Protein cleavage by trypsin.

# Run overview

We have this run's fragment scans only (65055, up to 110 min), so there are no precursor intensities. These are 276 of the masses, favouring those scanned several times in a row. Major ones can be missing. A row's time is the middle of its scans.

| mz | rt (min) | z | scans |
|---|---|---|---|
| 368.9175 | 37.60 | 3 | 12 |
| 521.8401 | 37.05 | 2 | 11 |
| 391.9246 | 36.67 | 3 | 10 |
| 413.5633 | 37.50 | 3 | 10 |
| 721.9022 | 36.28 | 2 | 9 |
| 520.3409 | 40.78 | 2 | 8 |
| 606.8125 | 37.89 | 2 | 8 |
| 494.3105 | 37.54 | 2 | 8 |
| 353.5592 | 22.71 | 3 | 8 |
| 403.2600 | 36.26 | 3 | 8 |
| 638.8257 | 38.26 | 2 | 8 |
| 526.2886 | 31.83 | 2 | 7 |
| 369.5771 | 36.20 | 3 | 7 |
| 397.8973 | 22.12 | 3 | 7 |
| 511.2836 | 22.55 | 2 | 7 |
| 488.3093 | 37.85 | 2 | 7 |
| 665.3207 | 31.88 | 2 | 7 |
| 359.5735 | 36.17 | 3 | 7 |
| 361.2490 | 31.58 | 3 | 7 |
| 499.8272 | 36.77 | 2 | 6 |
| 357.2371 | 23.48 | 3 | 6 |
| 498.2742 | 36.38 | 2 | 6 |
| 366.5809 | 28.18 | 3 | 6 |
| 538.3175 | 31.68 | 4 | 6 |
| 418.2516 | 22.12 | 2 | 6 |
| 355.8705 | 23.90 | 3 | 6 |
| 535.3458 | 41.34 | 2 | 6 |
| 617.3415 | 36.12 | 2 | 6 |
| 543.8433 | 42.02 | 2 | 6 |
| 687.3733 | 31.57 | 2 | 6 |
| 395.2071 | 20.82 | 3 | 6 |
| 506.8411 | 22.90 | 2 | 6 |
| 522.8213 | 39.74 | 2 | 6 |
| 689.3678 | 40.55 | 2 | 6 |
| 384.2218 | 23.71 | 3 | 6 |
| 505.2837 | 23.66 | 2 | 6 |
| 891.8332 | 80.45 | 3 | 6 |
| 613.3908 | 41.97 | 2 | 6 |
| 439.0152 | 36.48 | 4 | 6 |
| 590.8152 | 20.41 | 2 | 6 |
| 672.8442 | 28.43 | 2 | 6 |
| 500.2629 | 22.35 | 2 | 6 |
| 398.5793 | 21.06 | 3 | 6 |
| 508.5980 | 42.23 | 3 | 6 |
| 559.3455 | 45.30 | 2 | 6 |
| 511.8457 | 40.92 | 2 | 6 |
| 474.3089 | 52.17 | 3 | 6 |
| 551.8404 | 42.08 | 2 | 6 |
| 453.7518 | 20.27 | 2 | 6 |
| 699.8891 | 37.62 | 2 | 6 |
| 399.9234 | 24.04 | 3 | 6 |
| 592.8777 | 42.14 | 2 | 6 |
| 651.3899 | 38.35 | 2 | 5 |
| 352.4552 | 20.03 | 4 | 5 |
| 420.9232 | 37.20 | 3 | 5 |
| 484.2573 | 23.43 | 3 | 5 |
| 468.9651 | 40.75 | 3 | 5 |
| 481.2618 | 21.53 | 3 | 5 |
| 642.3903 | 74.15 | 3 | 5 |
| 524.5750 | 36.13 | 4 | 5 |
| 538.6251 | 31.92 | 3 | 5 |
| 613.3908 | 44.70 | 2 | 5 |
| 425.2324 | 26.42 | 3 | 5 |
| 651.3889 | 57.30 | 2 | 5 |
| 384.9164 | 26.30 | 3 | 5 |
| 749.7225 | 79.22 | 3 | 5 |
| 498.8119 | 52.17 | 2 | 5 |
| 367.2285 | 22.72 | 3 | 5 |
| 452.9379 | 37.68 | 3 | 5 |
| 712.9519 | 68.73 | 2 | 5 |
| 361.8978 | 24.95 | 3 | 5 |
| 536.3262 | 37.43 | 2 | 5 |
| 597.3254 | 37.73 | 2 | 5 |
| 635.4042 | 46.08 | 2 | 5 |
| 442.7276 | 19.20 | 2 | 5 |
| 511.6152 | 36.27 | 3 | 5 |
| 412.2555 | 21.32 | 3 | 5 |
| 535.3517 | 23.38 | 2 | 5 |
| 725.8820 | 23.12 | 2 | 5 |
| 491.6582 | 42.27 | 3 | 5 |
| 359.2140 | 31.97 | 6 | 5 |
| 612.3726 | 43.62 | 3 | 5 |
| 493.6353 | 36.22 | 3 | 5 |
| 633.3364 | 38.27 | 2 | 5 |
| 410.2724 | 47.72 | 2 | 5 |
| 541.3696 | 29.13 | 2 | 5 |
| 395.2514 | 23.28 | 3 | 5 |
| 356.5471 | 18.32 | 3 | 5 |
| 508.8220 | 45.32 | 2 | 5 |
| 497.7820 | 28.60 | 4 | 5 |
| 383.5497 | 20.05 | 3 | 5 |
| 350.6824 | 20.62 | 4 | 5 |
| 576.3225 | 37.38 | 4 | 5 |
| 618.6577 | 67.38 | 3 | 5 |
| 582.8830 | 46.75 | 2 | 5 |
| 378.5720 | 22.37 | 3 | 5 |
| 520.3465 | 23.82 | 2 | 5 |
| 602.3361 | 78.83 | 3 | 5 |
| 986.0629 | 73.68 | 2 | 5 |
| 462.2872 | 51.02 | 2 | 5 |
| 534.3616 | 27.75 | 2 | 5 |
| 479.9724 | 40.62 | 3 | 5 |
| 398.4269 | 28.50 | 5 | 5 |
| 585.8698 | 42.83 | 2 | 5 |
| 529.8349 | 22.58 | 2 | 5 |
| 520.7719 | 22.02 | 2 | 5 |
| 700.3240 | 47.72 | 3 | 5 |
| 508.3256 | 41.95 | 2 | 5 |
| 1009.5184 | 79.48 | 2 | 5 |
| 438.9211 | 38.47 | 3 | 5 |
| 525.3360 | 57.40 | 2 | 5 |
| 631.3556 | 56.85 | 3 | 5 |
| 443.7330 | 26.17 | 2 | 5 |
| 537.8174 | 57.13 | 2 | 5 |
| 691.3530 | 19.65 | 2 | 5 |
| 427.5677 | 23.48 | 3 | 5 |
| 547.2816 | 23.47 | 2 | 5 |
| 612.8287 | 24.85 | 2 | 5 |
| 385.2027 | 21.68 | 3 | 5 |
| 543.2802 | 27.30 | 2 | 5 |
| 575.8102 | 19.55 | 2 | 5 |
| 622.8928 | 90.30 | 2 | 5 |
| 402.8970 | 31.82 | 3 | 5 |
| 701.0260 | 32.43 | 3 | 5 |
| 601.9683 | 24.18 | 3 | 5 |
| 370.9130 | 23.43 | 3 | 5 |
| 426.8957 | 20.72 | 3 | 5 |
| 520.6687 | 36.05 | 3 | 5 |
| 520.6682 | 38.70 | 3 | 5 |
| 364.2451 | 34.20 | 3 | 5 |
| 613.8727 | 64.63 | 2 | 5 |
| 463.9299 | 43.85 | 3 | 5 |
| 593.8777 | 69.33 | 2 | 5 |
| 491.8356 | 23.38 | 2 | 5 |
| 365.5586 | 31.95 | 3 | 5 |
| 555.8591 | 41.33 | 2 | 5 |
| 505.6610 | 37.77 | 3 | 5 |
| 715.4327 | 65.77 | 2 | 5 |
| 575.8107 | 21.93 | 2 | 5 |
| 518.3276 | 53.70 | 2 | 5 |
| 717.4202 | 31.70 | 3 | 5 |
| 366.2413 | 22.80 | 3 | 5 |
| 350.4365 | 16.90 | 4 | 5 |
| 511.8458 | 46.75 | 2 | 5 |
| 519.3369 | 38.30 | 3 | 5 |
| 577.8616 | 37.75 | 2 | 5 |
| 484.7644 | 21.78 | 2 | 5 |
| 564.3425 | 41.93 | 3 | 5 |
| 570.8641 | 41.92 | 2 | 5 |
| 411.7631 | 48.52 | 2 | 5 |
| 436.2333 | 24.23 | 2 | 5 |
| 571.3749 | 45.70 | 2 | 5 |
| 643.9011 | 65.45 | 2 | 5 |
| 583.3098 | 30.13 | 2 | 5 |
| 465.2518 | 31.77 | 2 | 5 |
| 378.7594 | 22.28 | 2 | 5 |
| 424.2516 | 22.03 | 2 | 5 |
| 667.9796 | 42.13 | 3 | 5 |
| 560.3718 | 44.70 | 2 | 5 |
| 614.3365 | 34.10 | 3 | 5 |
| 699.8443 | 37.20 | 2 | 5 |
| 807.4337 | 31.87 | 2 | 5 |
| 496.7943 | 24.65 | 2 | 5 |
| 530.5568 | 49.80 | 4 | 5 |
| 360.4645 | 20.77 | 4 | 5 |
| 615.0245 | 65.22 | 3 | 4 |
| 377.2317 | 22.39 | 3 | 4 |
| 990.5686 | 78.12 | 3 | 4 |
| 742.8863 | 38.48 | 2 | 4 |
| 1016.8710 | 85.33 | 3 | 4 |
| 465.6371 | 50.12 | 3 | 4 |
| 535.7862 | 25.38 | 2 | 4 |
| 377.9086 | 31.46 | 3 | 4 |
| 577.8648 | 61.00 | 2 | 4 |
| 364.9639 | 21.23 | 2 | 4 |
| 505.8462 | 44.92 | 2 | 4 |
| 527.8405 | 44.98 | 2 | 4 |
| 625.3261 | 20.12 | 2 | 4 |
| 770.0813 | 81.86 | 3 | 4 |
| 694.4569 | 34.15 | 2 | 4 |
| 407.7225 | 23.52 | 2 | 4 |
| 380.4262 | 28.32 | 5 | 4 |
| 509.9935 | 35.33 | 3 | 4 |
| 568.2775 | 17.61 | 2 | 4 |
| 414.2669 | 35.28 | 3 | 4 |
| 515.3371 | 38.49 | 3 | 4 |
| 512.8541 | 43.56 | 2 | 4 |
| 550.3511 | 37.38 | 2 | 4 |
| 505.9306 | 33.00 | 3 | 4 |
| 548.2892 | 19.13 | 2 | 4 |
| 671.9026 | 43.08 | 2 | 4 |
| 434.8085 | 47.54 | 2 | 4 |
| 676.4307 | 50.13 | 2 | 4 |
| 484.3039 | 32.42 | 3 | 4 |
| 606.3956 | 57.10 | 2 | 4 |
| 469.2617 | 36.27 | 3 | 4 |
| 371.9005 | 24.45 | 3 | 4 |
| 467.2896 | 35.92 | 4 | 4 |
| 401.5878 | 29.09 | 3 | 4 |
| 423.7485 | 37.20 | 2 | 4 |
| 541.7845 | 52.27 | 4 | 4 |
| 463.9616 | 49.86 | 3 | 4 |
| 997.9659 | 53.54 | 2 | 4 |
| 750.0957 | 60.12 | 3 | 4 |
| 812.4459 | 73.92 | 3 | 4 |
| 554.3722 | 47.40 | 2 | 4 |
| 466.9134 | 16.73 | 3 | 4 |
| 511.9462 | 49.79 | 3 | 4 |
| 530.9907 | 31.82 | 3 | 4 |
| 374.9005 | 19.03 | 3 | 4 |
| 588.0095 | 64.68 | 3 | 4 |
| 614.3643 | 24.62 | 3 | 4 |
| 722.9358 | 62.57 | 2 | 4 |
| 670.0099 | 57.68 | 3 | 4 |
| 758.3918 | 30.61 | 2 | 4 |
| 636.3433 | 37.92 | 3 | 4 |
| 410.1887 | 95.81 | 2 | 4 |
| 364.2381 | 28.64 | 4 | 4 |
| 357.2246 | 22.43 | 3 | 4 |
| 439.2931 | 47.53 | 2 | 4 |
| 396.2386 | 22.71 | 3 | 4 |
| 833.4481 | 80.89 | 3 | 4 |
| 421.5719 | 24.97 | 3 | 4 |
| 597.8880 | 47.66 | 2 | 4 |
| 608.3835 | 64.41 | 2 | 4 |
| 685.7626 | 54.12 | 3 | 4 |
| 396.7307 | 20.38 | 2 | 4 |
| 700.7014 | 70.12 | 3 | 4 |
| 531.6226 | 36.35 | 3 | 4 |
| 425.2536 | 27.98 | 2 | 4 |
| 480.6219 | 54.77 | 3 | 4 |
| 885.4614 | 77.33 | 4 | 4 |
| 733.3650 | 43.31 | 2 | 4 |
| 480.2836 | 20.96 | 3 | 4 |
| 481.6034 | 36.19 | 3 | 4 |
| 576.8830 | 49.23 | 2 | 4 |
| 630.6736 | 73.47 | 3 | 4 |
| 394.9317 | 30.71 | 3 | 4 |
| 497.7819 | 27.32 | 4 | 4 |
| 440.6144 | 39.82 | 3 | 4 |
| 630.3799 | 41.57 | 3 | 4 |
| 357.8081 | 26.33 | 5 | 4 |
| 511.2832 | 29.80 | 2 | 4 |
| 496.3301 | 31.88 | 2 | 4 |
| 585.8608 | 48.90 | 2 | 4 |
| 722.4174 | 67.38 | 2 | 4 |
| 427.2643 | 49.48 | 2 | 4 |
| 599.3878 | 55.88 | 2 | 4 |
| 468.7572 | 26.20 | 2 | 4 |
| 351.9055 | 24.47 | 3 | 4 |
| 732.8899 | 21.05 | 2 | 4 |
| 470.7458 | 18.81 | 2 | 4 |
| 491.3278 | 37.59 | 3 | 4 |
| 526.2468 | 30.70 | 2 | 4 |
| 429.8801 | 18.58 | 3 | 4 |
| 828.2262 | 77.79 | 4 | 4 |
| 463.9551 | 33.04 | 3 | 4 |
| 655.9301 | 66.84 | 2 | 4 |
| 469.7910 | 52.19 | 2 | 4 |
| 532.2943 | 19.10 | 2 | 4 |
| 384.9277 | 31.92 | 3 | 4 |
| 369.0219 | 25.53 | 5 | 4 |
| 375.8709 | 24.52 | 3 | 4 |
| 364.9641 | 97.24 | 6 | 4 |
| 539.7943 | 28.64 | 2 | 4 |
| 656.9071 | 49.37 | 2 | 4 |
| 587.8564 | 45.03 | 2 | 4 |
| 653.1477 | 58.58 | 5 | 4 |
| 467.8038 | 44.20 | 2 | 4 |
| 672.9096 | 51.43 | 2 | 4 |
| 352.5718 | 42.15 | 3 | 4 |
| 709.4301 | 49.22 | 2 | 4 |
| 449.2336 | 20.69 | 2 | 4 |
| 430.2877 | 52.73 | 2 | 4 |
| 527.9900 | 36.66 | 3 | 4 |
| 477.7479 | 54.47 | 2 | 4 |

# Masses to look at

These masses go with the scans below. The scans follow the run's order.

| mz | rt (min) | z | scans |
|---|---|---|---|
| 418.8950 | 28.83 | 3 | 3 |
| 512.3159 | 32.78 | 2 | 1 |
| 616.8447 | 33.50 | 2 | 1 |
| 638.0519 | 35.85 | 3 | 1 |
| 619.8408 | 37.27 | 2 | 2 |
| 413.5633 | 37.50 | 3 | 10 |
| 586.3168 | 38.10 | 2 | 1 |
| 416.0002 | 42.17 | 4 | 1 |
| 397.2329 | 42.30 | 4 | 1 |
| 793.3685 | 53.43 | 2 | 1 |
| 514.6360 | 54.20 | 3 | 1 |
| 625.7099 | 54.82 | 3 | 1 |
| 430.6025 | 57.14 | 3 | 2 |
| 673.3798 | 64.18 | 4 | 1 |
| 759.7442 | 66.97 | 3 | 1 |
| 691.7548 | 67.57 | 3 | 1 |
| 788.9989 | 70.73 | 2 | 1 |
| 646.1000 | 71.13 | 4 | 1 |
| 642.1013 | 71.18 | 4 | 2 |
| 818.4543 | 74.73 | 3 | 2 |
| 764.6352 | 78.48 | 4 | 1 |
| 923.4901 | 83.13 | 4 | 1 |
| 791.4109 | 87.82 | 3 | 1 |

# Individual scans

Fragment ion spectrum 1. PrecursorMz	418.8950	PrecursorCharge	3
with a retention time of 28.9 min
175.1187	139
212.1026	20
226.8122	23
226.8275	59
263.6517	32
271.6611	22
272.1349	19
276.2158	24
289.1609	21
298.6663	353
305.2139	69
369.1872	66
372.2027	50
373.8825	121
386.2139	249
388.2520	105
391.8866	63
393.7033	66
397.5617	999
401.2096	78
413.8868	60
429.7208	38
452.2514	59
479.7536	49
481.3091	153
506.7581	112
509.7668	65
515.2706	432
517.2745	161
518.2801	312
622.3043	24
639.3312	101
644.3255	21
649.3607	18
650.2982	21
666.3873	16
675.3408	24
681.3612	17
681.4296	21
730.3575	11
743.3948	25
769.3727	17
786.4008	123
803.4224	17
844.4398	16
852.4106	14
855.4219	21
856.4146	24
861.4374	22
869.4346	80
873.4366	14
Proposed sequence: [TMTpro]-M[Oxidation]FNRPNR
Confidence: 0.99
Annotation: y1 = 175.12 | y4 2+ = 271.66 | y2-NH3 = 272.13 | y2 = 289.16 | whole tag = 305.21 | y3-NH3 = 369.19 | y3 = 386.21 | y6-NH3 2+ = 393.70 | precursor-CH4SO 3+ = 397.56 | b1 = 452.25 | y5-NH3 = 639.33 | b3-CH4SO = 649.36 | y6-NH3 = 786.40 | y6 = 803.42

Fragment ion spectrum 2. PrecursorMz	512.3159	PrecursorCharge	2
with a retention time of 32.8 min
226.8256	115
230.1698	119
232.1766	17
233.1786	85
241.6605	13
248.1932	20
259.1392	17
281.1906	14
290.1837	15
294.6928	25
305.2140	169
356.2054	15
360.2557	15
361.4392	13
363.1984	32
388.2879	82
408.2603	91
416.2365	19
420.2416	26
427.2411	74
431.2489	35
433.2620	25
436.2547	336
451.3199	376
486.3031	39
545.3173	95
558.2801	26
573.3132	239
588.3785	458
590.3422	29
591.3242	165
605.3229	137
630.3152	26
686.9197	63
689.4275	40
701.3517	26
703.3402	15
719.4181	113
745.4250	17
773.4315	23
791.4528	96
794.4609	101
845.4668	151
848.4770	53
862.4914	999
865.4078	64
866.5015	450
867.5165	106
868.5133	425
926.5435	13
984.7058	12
Proposed sequence: unassigned

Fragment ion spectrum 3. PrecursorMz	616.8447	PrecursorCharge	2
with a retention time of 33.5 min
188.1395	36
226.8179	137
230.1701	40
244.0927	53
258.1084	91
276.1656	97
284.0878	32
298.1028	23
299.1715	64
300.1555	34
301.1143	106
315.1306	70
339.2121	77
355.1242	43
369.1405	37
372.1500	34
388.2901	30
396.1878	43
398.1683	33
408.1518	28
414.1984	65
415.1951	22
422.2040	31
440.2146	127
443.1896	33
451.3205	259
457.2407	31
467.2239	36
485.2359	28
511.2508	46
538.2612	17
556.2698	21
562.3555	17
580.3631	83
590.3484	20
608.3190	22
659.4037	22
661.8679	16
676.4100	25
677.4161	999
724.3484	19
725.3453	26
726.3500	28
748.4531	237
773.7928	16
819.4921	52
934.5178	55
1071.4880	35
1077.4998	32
Proposed sequence: LGQDAAPEK[TMTpro]
Confidence: 0.99
Annotation: QD internal = 244.09 | DAA internal = 258.11 | b3 = 299.17 | GQD internal = 301.11 | QDA internal = 315.13 | GQDA internal = 372.15 | b4-H2O = 396.19 | b4 = 414.20 | y1 = 451.32 | a5 = 457.24 | b5-H2O = 467.22 | b5 = 485.24 | b6-H2O = 538.26 | b6 = 556.27 | y2-H2O = 562.36 | y2 = 580.36 | y3-H2O = 659.40 | y3 = 677.42 | y4 = 748.45 | y5 = 819.49 | y6 = 934.52

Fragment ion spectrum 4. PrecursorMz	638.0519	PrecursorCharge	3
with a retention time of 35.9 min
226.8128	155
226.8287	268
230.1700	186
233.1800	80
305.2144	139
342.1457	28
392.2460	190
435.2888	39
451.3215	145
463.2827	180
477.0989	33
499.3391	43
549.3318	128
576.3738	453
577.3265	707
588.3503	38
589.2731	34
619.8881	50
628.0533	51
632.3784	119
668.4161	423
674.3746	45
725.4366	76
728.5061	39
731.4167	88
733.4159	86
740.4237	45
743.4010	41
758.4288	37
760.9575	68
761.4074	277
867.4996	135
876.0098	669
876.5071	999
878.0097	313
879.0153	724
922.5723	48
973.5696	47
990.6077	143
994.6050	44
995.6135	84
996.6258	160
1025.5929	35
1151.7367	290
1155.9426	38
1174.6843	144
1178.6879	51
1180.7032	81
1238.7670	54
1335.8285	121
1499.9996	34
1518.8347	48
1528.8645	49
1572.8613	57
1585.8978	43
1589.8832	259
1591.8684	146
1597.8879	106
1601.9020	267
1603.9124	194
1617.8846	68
Proposed sequence: [TMTpro]-SANPSPGNK[TMTpro]K[TMTpro]
Confidence: 0.99
Annotation: whole tag = 305.21 | b1 = 392.25 | a2 = 435.29 | y1 = 451.32 | b2 = 463.28 | y3 2+ = 499.34 | a3 = 549.33 | y5 2+ = 576.37 | b3 = 577.33 | y6 2+ = 619.89 | precursor-NH3 3+ = 632.38 | y7 2+ = 668.42 | b4 = 674.37 | y8 2+ = 725.44 | b9 2+ = 731.42 | a5 = 733.42 | b5-H2O = 743.40 | y9 2+ = 760.96 | b5 = 761.41 | y5 = 1151.74 | y6 = 1238.77 | y7 = 1335.83

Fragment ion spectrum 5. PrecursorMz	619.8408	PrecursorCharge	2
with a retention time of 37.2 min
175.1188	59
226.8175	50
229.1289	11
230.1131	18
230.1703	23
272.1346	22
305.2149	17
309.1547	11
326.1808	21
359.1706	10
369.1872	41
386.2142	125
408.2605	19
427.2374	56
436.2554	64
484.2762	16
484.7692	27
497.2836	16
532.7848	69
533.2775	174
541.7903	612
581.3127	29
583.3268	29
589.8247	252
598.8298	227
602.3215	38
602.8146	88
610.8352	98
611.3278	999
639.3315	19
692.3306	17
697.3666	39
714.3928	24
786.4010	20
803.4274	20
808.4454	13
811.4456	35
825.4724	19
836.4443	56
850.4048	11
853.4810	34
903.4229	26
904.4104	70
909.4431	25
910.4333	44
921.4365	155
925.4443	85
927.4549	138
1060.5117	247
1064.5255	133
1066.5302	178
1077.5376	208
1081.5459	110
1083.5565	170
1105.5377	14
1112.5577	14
Against scan 1, this peptide measures about 16.00 Da lighter. Shared peaks include that scan's y1, y3 and y6. Shifted by that mass: scan 1's b1 to 436.26.
Proposed sequence: [TMTpro]-MFNRPNR
Confidence: 0.95
Annotation: y1 = 175.12 | y2-NH3 = 272.13 | whole tag = 305.21 | y3-NH3 = 369.19 | y3 = 386.21 | a1 = 408.26 | b4 2+ = 427.24 | b1 = 436.26 | b6 2+ = 532.78 | b2 = 583.33 | precursor-H2O 2+ = 610.84 | precursor-NH3 2+ = 611.33 | y5-NH3 = 639.33 | b3 = 697.37 | y6-NH3 = 786.40 | y6 = 803.43 | b4-NH3 = 836.44

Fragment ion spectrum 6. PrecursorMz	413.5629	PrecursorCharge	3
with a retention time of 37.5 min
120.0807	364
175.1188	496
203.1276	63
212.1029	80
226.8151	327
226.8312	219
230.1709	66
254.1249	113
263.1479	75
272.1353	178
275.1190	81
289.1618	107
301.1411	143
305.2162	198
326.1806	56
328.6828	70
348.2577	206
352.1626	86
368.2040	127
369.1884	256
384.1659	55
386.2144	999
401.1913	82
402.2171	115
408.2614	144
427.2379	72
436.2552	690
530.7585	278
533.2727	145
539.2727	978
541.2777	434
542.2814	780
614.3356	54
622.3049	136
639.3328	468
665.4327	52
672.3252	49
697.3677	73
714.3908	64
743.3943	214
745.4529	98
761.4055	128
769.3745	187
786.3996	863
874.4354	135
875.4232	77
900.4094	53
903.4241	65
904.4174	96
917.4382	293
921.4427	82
Same neutral mass as scan 5, at another charge and at about the same time. Shared peaks include scan 5's b1, b3, b4 2+, y1 and y3.
Proposed sequence: [TMTpro]-MFNRPNR
Confidence: 0.99
Annotation: imm F = 120.08 | y1 = 175.12 | PN internal = 212.10 | y4-NH3 2+ = 263.15 | y2-NH3 = 272.14 | y2 = 289.16 | whole tag = 305.22 | y5 2+ = 328.68 | y3-H2O = 368.20 | y3-NH3 = 369.19 | y3 = 386.21 | y6 2+ = 402.22 | a1 = 408.26 | b4 2+ = 427.24 | b1 = 436.26 | y5-NH3 = 639.33 | b3 = 697.37 | y6-NH3 = 786.40

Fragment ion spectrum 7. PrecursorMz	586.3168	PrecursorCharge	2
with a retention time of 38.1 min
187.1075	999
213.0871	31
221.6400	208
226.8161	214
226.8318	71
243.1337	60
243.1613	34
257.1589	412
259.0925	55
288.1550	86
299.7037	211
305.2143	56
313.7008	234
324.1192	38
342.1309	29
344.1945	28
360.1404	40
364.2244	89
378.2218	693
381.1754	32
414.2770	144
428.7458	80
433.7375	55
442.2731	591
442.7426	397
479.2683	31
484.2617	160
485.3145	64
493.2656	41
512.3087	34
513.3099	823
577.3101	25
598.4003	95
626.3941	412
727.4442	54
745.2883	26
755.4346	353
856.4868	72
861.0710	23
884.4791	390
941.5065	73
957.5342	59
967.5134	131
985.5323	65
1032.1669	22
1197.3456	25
Proposed sequence: [TMTpro]-HALEETPA
Confidence: 0.99
Annotation: y2 = 187.11 | LE internal = 243.13 | EE internal = 259.09 | y3 = 288.16 | whole tag = 305.21 | EET-H2O internal = 342.13 | EET internal = 360.14 | b4 2+ = 378.22 | a1 = 414.28 | b5-H2O 2+ = 433.74 | b1 = 442.27 | b5 2+ = 442.74 | b6-H2O 2+ = 484.26 | a2 = 485.31 | b6 2+ = 493.27 | b2 = 513.31 | precursor-H2O 2+ = 577.31 | a3 = 598.40 | b3 = 626.39 | a4 = 727.44 | b4 = 755.43 | a5 = 856.49 | b5 = 884.48 | a6 = 957.53 | b6-H2O = 967.51 | b6 = 985.53

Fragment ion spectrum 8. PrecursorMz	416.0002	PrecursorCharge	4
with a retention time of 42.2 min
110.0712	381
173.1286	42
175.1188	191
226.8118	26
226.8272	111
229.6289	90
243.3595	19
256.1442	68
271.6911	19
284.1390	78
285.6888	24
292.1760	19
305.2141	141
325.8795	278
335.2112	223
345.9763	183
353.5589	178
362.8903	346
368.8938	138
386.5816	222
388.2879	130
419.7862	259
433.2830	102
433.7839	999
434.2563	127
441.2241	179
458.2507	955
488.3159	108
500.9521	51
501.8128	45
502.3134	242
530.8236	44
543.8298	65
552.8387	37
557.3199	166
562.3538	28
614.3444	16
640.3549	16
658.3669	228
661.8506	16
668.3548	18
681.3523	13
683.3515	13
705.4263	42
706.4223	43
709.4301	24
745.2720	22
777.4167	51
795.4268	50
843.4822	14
Proposed sequence: [TMTpro]-EK[TMTpro]HTVPWR
Confidence: 0.99
Annotation: imm H = 110.07 | y1 = 175.12 | y3 2+ = 229.63 | PW-CO internal = 256.14 | PW internal = 284.14 | whole tag = 305.21 | b3 3+ = 335.21 | b4 3+ = 368.89 | b2 2+ = 433.78 | b1 = 434.26 | y3-NH3 = 441.22 | y3 = 458.25 | b3 2+ = 502.31 | b4-H2O 2+ = 543.83 | b4 2+ = 552.84 | y4 = 557.32 | y5-H2O = 640.35 | y5 = 658.37 | y6-H2O = 777.42 | y6 = 795.43

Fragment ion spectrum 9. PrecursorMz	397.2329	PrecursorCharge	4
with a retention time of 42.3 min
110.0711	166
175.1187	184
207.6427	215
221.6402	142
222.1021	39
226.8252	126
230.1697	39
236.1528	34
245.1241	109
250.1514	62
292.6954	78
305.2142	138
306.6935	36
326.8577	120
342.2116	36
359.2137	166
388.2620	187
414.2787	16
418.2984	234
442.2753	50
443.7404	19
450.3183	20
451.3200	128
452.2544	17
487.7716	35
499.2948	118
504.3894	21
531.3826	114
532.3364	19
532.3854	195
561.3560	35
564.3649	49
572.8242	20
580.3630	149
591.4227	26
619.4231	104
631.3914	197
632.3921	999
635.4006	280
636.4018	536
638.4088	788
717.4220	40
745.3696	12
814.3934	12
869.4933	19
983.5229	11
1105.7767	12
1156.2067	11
Proposed sequence: [TMTpro]-HGIAWHEK[TMTpro]
Confidence: 0.99
Annotation: imm H = 110.07 | b1 2+ = 221.64 | b2 2+ = 250.15 | whole tag = 305.21 | b3 2+ = 306.69 | b4 2+ = 342.21 | y3 2+ = 359.21 | a1 = 414.28 | b1 = 442.28 | y4-NH3 2+ = 443.74 | y1 = 451.32 | y4 2+ = 452.25 | y5 2+ = 487.77 | b2 = 499.29 | y7 2+ = 572.82 | y2 = 580.36 | y3 = 717.42 | b5 = 869.49

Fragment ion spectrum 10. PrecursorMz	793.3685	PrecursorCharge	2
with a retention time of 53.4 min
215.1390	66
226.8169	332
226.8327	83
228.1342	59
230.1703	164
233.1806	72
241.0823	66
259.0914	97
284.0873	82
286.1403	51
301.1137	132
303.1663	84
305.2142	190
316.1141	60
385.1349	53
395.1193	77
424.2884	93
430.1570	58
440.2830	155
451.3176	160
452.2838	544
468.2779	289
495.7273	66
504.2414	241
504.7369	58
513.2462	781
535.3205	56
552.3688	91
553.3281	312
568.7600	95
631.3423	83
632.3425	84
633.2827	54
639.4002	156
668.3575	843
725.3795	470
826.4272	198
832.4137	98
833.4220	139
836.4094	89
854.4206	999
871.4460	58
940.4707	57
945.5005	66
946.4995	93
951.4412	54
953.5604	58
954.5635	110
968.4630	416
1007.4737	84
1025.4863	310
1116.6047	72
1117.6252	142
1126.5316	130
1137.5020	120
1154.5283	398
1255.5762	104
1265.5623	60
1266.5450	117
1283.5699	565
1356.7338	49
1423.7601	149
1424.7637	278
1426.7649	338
Proposed sequence: [TMTpro]-FTDGENGEEING
Confidence: 0.99
Annotation: IN internal = 228.13 | EE-H2O internal = 241.08 | EE internal = 259.09 | y3-NH3 = 286.14 | GEN internal = 301.11 | y3 = 303.17 | whole tag = 305.21 | GEE internal = 316.11 | a1 = 424.29 | ENGE internal = 430.16 | b1 = 452.28 | b2-H2O = 535.32 | b2 = 553.33 | b3 = 668.36 | b4 = 725.38 | a5 = 826.43 | b5-H2O = 836.41 | b5 = 854.42 | a6 = 940.47 | b6-NH3 = 951.44 | b6 = 968.46 | b7-H2O = 1007.47 | b7 = 1025.49 | a8 = 1126.53 | b8-NH3 = 1137.50 | b8 = 1154.53 | a9 = 1255.58 | b9-H2O = 1265.56 | b9-NH3 = 1266.55 | b9 = 1283.57
Probably mixed in: [TMTpro]-YYGGSISTK[TMTpro], 2+, precursor 792.45. Ions: y1 = 451.32 | y2 = 552.37 | b2 = 631.34 | y3 = 639.40 | b5 = 832.41 | b6 = 945.50 | y7 = 953.56

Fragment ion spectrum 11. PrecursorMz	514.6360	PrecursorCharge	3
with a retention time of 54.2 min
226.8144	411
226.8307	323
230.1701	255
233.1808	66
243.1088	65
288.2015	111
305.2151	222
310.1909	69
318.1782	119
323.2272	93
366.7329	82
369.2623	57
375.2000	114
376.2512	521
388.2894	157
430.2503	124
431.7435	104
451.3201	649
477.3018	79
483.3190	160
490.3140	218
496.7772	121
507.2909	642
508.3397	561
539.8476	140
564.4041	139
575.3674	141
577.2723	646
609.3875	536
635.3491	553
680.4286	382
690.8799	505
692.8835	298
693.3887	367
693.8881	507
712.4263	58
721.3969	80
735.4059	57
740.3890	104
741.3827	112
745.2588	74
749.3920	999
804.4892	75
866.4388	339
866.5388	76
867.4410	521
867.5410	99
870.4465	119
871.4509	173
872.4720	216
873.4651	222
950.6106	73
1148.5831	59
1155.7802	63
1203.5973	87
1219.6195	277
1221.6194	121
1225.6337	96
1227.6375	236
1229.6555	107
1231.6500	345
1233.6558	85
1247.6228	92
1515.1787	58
Proposed sequence: [TMTpro]-AMQNLATGK[TMTpro]
Confidence: 0.99
Annotation: whole tag = 305.22 | b1 = 376.25 | y1 = 451.32 | b2 = 507.29 | y2 = 508.34 | y3 = 609.39 | b3 = 635.35 | y4 = 680.43 | a4 = 721.40 | b4 = 749.39

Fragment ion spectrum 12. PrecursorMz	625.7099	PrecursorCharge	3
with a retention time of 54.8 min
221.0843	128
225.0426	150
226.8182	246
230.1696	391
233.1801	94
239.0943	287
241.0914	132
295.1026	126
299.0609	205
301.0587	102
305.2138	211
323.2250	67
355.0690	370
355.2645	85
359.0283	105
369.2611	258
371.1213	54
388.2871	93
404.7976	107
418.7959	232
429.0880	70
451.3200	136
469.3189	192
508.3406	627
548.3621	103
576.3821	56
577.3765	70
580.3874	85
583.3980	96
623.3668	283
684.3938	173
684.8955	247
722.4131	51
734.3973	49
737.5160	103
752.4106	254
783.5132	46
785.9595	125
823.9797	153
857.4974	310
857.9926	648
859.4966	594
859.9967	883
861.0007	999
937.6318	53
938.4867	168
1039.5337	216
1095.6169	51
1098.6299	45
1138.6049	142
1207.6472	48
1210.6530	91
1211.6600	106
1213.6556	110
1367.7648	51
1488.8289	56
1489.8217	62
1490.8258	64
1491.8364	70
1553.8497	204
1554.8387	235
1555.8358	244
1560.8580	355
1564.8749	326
Proposed sequence: [TMTpro]-K[TMTpro]VTWEDGK[TMTpro]
Confidence: 0.99
Annotation: whole tag = 305.21 | b1 2+ = 369.26 | b2 2+ = 418.80 | y1 = 451.32 | b3 2+ = 469.32 | y2 = 508.34 | y3 = 623.37 | b6 2+ = 684.39 | b6 2+ isotope = 684.90 | y4-H2O = 734.40 | b1 = 737.52 | y4 = 752.41 | b3 = 937.63 | y5 = 938.49 | y6 = 1039.53 | y7 = 1138.60

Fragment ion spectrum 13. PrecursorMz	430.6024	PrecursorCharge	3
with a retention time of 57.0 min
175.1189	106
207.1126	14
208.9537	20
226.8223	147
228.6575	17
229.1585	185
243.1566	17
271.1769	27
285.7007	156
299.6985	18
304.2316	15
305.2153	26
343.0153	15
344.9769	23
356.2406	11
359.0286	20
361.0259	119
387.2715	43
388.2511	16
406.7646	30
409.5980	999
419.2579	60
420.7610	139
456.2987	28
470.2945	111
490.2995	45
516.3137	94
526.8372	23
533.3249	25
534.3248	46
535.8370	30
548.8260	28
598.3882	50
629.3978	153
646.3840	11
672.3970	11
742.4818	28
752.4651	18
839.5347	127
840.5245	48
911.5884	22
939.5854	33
Proposed sequence: no reliable match

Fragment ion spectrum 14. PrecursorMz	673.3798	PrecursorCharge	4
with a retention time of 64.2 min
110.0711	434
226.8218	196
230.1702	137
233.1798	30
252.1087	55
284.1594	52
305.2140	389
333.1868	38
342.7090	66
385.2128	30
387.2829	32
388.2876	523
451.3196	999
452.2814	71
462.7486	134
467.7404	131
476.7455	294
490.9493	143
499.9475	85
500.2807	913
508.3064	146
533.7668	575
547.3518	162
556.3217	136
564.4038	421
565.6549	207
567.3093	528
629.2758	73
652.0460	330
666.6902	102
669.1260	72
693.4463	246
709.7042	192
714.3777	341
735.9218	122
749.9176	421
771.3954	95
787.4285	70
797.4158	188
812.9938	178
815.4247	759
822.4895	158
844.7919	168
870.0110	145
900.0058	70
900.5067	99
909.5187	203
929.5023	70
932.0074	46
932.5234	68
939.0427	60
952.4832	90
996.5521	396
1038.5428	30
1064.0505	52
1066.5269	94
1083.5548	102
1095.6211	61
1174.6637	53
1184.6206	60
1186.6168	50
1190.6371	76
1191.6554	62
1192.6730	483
Proposed sequence: [TMTpro]-FDFTHNK[TMTpro]PVSSEEIK[TMTpro]
Confidence: 0.99
Annotation: imm H = 110.07 | HN internal = 252.11 | PVS internal = 284.16 | whole tag = 305.21 | y1 = 451.32 | b1 = 452.28 | b5-H2O 2+ = 467.74 | b5 2+ = 476.75 | b7 3+ = 500.28 | b6 2+ = 533.77 | NK[TMTpro] internal = 547.35 | y2 = 564.40 | b9 3+ = 565.65 | b2 = 567.31 | PVSSEE internal = 629.28 | b12 3+ = 666.69 | precursor-NH3 4+ = 669.13 | y3 = 693.45 | b13 3+ = 709.70 | b3 = 714.38 | b7 2+ = 749.92 | a4 = 787.43 | b4-H2O = 797.42 | y9 2+ = 812.99 | b4 = 815.42 | y4 = 822.49 | y10 2+ = 870.01 | y5 = 909.52 | b5 = 952.48 | y6 = 996.55 | b13 2+ = 1064.05 | b6 = 1066.53 | y7 = 1095.62 | y8-H2O = 1174.66 | y8 = 1192.67

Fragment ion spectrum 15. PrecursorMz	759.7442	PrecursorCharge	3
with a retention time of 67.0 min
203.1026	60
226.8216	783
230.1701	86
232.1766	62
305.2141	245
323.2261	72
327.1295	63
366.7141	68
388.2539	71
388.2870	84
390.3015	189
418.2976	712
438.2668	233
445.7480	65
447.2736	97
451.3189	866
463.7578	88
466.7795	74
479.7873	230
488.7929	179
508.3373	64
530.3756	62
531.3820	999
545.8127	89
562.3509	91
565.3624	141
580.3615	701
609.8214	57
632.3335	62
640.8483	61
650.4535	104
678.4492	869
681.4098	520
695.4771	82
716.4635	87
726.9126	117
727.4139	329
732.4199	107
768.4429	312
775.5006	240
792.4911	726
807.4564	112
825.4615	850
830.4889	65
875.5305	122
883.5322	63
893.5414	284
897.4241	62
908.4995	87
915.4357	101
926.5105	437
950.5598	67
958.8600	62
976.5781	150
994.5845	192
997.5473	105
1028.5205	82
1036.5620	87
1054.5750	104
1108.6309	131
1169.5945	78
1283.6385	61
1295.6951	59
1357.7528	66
Proposed sequence: [TMTpro]-IIFNTTNN[Deamidated]GATGSTEK[TMTpro]
Confidence: 0.98
Annotation: TT internal = 203.10 | whole tag = 305.21 | a1 = 390.30 | b1 = 418.30 | y1 = 451.32 | y6 2+ = 463.76 | b2 = 531.38 | y2-H2O = 562.35 | y2 = 580.36 | a3 = 650.45 | b3 = 678.45 | y3 = 681.41 | y4 = 768.44 | b4 = 792.49 | y5-H2O = 807.46 | y5 = 825.46 | b5-H2O = 875.53 | b5 = 893.54 | y6-H2O = 908.50 | y6 = 926.51 | b6-H2O = 976.58 | b6 = 994.58 | y7 = 997.55 | y8-H2O = 1036.56 | y8 = 1054.58 | b7 = 1108.63 | y9 = 1169.59 | y10 = 1283.64

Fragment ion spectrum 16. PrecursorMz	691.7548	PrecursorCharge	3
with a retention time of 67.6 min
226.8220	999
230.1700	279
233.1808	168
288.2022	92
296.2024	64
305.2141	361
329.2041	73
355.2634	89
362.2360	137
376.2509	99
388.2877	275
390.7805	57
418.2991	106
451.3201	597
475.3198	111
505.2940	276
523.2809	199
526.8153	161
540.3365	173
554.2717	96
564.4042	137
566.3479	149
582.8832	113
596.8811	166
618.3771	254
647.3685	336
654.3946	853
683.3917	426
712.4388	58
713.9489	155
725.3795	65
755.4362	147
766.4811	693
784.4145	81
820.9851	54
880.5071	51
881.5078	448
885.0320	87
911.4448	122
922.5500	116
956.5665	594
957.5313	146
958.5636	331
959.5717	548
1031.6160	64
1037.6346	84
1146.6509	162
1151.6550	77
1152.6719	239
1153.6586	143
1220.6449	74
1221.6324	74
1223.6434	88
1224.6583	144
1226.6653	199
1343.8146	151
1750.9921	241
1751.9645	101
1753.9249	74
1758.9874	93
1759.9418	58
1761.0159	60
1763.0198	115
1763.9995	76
Proposed sequence: [TMTpro]-GIGDK[TMTpro]IN[Deamidated]AMLK[TMTpro]
Confidence: 0.99
Annotation: whole tag = 305.21 | b1 = 362.24 | y1 = 451.32 | b2 = 475.32 | b5 2+ = 540.34 | y2 = 564.40 | b6 2+ = 596.88 | b4 = 647.37 | b7 2+ = 654.39 | y7 2+ = 713.95 | b9 2+ = 755.44 | y4 = 766.48 | y5 = 881.51

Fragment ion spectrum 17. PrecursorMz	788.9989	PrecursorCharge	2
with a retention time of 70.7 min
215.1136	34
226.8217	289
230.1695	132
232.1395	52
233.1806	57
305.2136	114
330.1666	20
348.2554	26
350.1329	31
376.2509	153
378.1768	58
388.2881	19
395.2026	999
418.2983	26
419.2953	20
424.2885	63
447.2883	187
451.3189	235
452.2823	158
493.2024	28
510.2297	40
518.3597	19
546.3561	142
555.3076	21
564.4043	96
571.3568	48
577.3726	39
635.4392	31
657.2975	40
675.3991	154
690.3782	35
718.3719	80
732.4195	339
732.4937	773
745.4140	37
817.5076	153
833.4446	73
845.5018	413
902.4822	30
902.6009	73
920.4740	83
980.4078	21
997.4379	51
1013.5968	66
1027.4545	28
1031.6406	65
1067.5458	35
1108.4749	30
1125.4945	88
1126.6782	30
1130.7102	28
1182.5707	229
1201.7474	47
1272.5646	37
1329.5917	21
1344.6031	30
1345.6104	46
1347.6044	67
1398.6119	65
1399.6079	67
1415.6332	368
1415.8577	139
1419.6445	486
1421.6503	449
Proposed sequence: [TMTpro]-AAVEGIPALK[TMTpro]
Confidence: 0.99
Annotation: whole tag = 305.21 | a1 = 348.26 | b1 = 376.25 | a2 = 419.30 | b2 = 447.29 | y1 = 451.32 | a3 = 518.36 | b3 = 546.36 | y2 = 564.40 | y3 = 635.44 | b4 = 675.40 | b5 = 732.42 | y4 = 732.49 | a6 = 817.51 | b6 = 845.50 | y6 = 902.60 | b8 = 1013.60 | y7 = 1031.64 | b9 = 1126.68 | y8 = 1130.71 | y9 = 1201.75

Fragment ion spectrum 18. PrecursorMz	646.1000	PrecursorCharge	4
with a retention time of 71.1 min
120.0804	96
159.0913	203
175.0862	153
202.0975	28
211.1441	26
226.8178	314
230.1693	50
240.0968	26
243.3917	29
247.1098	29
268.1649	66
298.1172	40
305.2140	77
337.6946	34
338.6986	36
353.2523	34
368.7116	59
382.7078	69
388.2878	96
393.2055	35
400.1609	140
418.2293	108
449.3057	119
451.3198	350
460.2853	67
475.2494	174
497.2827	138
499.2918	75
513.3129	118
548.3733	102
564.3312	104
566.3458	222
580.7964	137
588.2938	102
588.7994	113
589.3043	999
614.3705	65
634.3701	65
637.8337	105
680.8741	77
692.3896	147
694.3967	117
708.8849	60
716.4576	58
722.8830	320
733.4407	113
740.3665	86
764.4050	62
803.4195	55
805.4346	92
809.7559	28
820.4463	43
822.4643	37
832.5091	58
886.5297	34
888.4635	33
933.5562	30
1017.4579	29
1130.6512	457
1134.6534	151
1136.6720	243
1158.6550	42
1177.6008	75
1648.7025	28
Proposed sequence: not identified

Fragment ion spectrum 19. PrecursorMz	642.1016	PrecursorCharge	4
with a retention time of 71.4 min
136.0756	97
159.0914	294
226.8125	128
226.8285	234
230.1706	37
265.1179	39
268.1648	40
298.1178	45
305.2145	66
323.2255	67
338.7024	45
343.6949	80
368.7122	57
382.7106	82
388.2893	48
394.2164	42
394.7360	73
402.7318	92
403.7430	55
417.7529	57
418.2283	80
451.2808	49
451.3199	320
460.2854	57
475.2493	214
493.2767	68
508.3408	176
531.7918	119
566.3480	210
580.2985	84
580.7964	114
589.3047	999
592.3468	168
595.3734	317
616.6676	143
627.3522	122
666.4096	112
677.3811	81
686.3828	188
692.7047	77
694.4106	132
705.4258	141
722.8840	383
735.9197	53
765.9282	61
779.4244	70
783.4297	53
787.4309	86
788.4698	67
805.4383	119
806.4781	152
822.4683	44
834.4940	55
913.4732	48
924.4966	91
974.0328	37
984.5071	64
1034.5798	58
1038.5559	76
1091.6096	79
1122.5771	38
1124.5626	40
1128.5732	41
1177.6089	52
Proposed sequence: [TMTpro]-GHQHANLDPLGLWQQDK[TMTpro]
Confidence: 0.99
Annotation: imm W = 159.09 | PLG internal = 268.16 | whole tag = 305.21 | y3-H2O 2+ = 338.70 | b4 2+ = 382.71 | y4-H2O 2+ = 402.73 | b5 2+ = 418.23 | y1 = 451.32 | b6 2+ = 475.25 | b7 2+ = 531.79 | y2 = 566.35 | b8-H2O 2+ = 580.30 | b8-NH3 2+ = 580.80 | b8 2+ = 589.30 | b3 = 627.35 | y3-NH3 = 677.38 | y9-NH3 2+ = 686.38 | y3 = 694.41 | b11 2+ = 722.88 | b12 2+ = 779.42 | y4-NH3 = 805.44 | y4 = 822.47 | b8 = 1177.61
Probably mixed in: [TMTpro]-GMVITIDGPAASGK[TMTpro], 3+, precursor 642.37. Ions: b2 = 493.28 | y2 = 508.34 | b3 = 592.35 | y3 = 595.37 | y4 = 666.41 | b4 = 705.43 | b5 = 806.48 | b8 = 1091.61

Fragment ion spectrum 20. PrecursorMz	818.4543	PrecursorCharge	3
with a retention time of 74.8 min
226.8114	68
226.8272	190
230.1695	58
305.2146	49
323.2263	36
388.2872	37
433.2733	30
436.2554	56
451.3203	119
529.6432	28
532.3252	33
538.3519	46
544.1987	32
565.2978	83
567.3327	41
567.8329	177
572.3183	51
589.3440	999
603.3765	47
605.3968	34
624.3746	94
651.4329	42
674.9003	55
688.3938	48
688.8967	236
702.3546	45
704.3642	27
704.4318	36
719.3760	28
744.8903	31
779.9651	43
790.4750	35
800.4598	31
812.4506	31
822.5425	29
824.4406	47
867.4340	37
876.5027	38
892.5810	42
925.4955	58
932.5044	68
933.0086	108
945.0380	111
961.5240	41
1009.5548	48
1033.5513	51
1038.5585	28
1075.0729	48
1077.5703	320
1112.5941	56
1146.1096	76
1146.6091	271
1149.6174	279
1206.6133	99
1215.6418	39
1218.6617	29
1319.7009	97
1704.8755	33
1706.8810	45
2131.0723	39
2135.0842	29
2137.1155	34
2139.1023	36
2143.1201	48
Proposed sequence: [TMTpro]-MEHK[TMTpro]IEPLYDGPLFR
Confidence: 0.99
Annotation: whole tag = 305.21 | b1 = 436.26 | y4 = 532.33 | b2 = 565.30 | b4 2+ = 567.83 | y5-NH3 = 572.32 | y5 = 589.34 | b5 2+ = 624.37 | b6 2+ = 688.90 | b3 = 702.35 | precursor-H2O 3+ = 812.45 | y7 = 867.43 | y12 2+ = 876.50 | b10 2+ = 933.01 | y13 2+ = 945.04 | b11 2+ = 961.52 | y14 2+ = 1009.55 | y9 = 1077.57 | y10 = 1206.61 | y11 = 1319.70

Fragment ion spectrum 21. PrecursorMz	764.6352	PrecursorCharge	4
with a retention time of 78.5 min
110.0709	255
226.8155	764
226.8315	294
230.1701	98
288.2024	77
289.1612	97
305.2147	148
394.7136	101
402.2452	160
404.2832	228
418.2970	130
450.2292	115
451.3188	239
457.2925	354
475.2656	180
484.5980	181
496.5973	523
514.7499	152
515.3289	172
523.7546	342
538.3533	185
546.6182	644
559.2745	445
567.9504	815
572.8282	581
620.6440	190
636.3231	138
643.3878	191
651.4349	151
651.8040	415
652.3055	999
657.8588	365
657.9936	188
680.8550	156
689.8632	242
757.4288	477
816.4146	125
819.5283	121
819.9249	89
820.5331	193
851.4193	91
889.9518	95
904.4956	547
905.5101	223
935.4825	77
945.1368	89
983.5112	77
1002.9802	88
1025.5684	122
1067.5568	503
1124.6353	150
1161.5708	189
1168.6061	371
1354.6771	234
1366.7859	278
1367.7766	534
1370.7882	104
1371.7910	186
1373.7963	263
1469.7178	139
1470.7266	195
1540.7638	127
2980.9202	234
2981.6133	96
Proposed sequence: [TMTpro]-EYK[TMTpro]DM[Oxidation]SHADWTYFNQLLNR
Confidence: 0.99
Annotation: imm H = 110.07 | y2 = 289.16 | whole tag = 305.21 | y3 = 402.25 | y4 = 515.33 | b9 3+ = 567.95 | b4 2+ = 572.83 | y5 = 643.39 | b6-H2O 2+ = 680.86 | b6 2+ = 689.86 | y6 = 757.43 | b9 2+ = 851.42 | y7 = 904.50 | y8 = 1067.56 | y9 = 1168.61 | y10 = 1354.68 | y11 = 1469.72 | y11 isotope = 1470.73 | y12 = 1540.76

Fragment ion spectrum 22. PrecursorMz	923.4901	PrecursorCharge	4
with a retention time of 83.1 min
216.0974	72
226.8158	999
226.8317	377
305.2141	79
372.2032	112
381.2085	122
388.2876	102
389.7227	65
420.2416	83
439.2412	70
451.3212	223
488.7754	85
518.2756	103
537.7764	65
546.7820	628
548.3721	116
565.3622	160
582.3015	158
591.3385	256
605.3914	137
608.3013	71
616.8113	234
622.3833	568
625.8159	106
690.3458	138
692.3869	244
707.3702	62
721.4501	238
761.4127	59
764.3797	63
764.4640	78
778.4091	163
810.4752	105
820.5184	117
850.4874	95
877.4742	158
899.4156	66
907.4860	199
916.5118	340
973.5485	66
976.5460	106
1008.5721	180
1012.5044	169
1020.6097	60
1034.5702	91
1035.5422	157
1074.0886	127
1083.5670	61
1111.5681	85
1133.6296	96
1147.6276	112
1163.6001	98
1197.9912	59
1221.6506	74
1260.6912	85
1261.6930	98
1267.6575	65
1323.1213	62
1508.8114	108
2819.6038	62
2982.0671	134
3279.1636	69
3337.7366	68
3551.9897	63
Proposed sequence: [TMTpro]-SAGATSQQGASFFMAIPDDRTNSIIVVGNK[TMTpro]
Confidence: 0.99
Annotation: GAS internal = 216.10 | whole tag = 305.21 | y1 = 451.32 | y2 = 565.36 | b4 = 591.34 | y3 = 622.38 | b5 = 692.39 | y4 = 721.45 | b6-H2O = 761.41 | y12 2+ = 810.48 | y5 = 820.52 | b7 = 907.49 | y14 2+ = 916.51 | y16 2+ = 1008.57 | b8 = 1035.54 | y17 2+ = 1074.09 | y18 2+ = 1147.63 | b10 = 1163.60 | b23 2+ = 1323.12

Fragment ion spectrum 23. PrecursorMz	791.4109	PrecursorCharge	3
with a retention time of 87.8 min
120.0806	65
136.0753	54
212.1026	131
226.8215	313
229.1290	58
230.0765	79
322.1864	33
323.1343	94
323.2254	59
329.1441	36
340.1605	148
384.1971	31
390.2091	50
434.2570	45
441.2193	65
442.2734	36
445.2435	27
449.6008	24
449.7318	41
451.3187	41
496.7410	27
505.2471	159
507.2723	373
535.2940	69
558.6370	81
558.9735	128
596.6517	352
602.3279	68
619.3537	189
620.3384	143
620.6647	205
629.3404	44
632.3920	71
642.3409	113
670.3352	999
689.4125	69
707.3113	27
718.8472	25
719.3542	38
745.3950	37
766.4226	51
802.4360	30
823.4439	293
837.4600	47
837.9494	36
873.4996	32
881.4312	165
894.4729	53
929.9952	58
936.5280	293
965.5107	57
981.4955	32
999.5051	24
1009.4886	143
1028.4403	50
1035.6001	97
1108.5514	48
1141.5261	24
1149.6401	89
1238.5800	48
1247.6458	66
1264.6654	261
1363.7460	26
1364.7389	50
Proposed sequence: [TMTpro]-SDYPNQVN[Deamidated]NVLGFPSIFR
Confidence: 0.40
Annotation: imm F = 120.08 | imm Y = 136.08 | PN internal = 212.10 | N[Deamidated]N internal = 230.08 | y2 = 322.19 | VN[Deamidated]N internal = 329.14 | PNQ internal = 340.16 | FPSI internal = 445.24 | b2 = 507.27 | y5-NH3 = 602.33 | y5 = 619.35 | a3 = 642.34 | b3 = 670.34 | y6 = 766.42 | y7 = 823.44 | b5 = 881.43 | y8 = 936.53 | a6 = 981.50 | b6 = 1009.49 | y9 = 1035.60 | b7 = 1108.55 | y10 = 1149.64 | y11-NH3 = 1247.65 | y11 = 1264.67 | y12 = 1363.75

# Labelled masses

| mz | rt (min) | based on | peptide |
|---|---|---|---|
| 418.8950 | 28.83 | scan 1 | [TMTpro]-M[Oxidation]FNRPNR |
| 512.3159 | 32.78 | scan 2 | no label |
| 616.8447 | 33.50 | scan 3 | LGQDAAPEK[TMTpro] |
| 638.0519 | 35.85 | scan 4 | [TMTpro]-SANPSPGNK[TMTpro]K[TMTpro] |
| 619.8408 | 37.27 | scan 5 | [TMTpro]-MFNRPNR |
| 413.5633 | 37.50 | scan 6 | [TMTpro]-MFNRPNR |
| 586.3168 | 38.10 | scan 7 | [TMTpro]-HALEETPA |
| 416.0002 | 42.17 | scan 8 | [TMTpro]-EK[TMTpro]HTVPWR |
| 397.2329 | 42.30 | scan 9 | [TMTpro]-HGIAWHEK[TMTpro] |
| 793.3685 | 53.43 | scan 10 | [TMTpro]-FTDGENGEEING |
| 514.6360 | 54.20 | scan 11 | [TMTpro]-AMQNLATGK[TMTpro] |
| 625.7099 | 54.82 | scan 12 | [TMTpro]-K[TMTpro]VTWEDGK[TMTpro] |
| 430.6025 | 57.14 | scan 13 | no label |
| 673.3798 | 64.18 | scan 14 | [TMTpro]-FDFTHNK[TMTpro]PVSSEEIK[TMTpro] |
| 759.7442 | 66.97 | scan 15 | [TMTpro]-IIFNTTNN[Deamidated]GATGSTEK[TMTpro] |
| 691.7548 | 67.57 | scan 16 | [TMTpro]-GIGDK[TMTpro]IN[Deamidated]AMLK[TMTpro] |
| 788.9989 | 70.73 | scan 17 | [TMTpro]-AAVEGIPALK[TMTpro] |
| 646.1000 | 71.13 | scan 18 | no label |
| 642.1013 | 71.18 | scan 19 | [TMTpro]-GHQHANLDPLGLWQQDK[TMTpro] |
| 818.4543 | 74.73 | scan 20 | [TMTpro]-MEHK[TMTpro]IEPLYDGPLFR |
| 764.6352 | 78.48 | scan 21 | [TMTpro]-EYK[TMTpro]DM[Oxidation]SHADWTYFNQLLNR |
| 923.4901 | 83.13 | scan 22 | [TMTpro]-SAGATSQQGASFFMAIPDDRTNSIIVVGNK[TMTpro] |
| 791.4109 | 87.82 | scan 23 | [TMTpro]-SDYPNQVN[Deamidated]NVLGFPSIFR (only a guess) |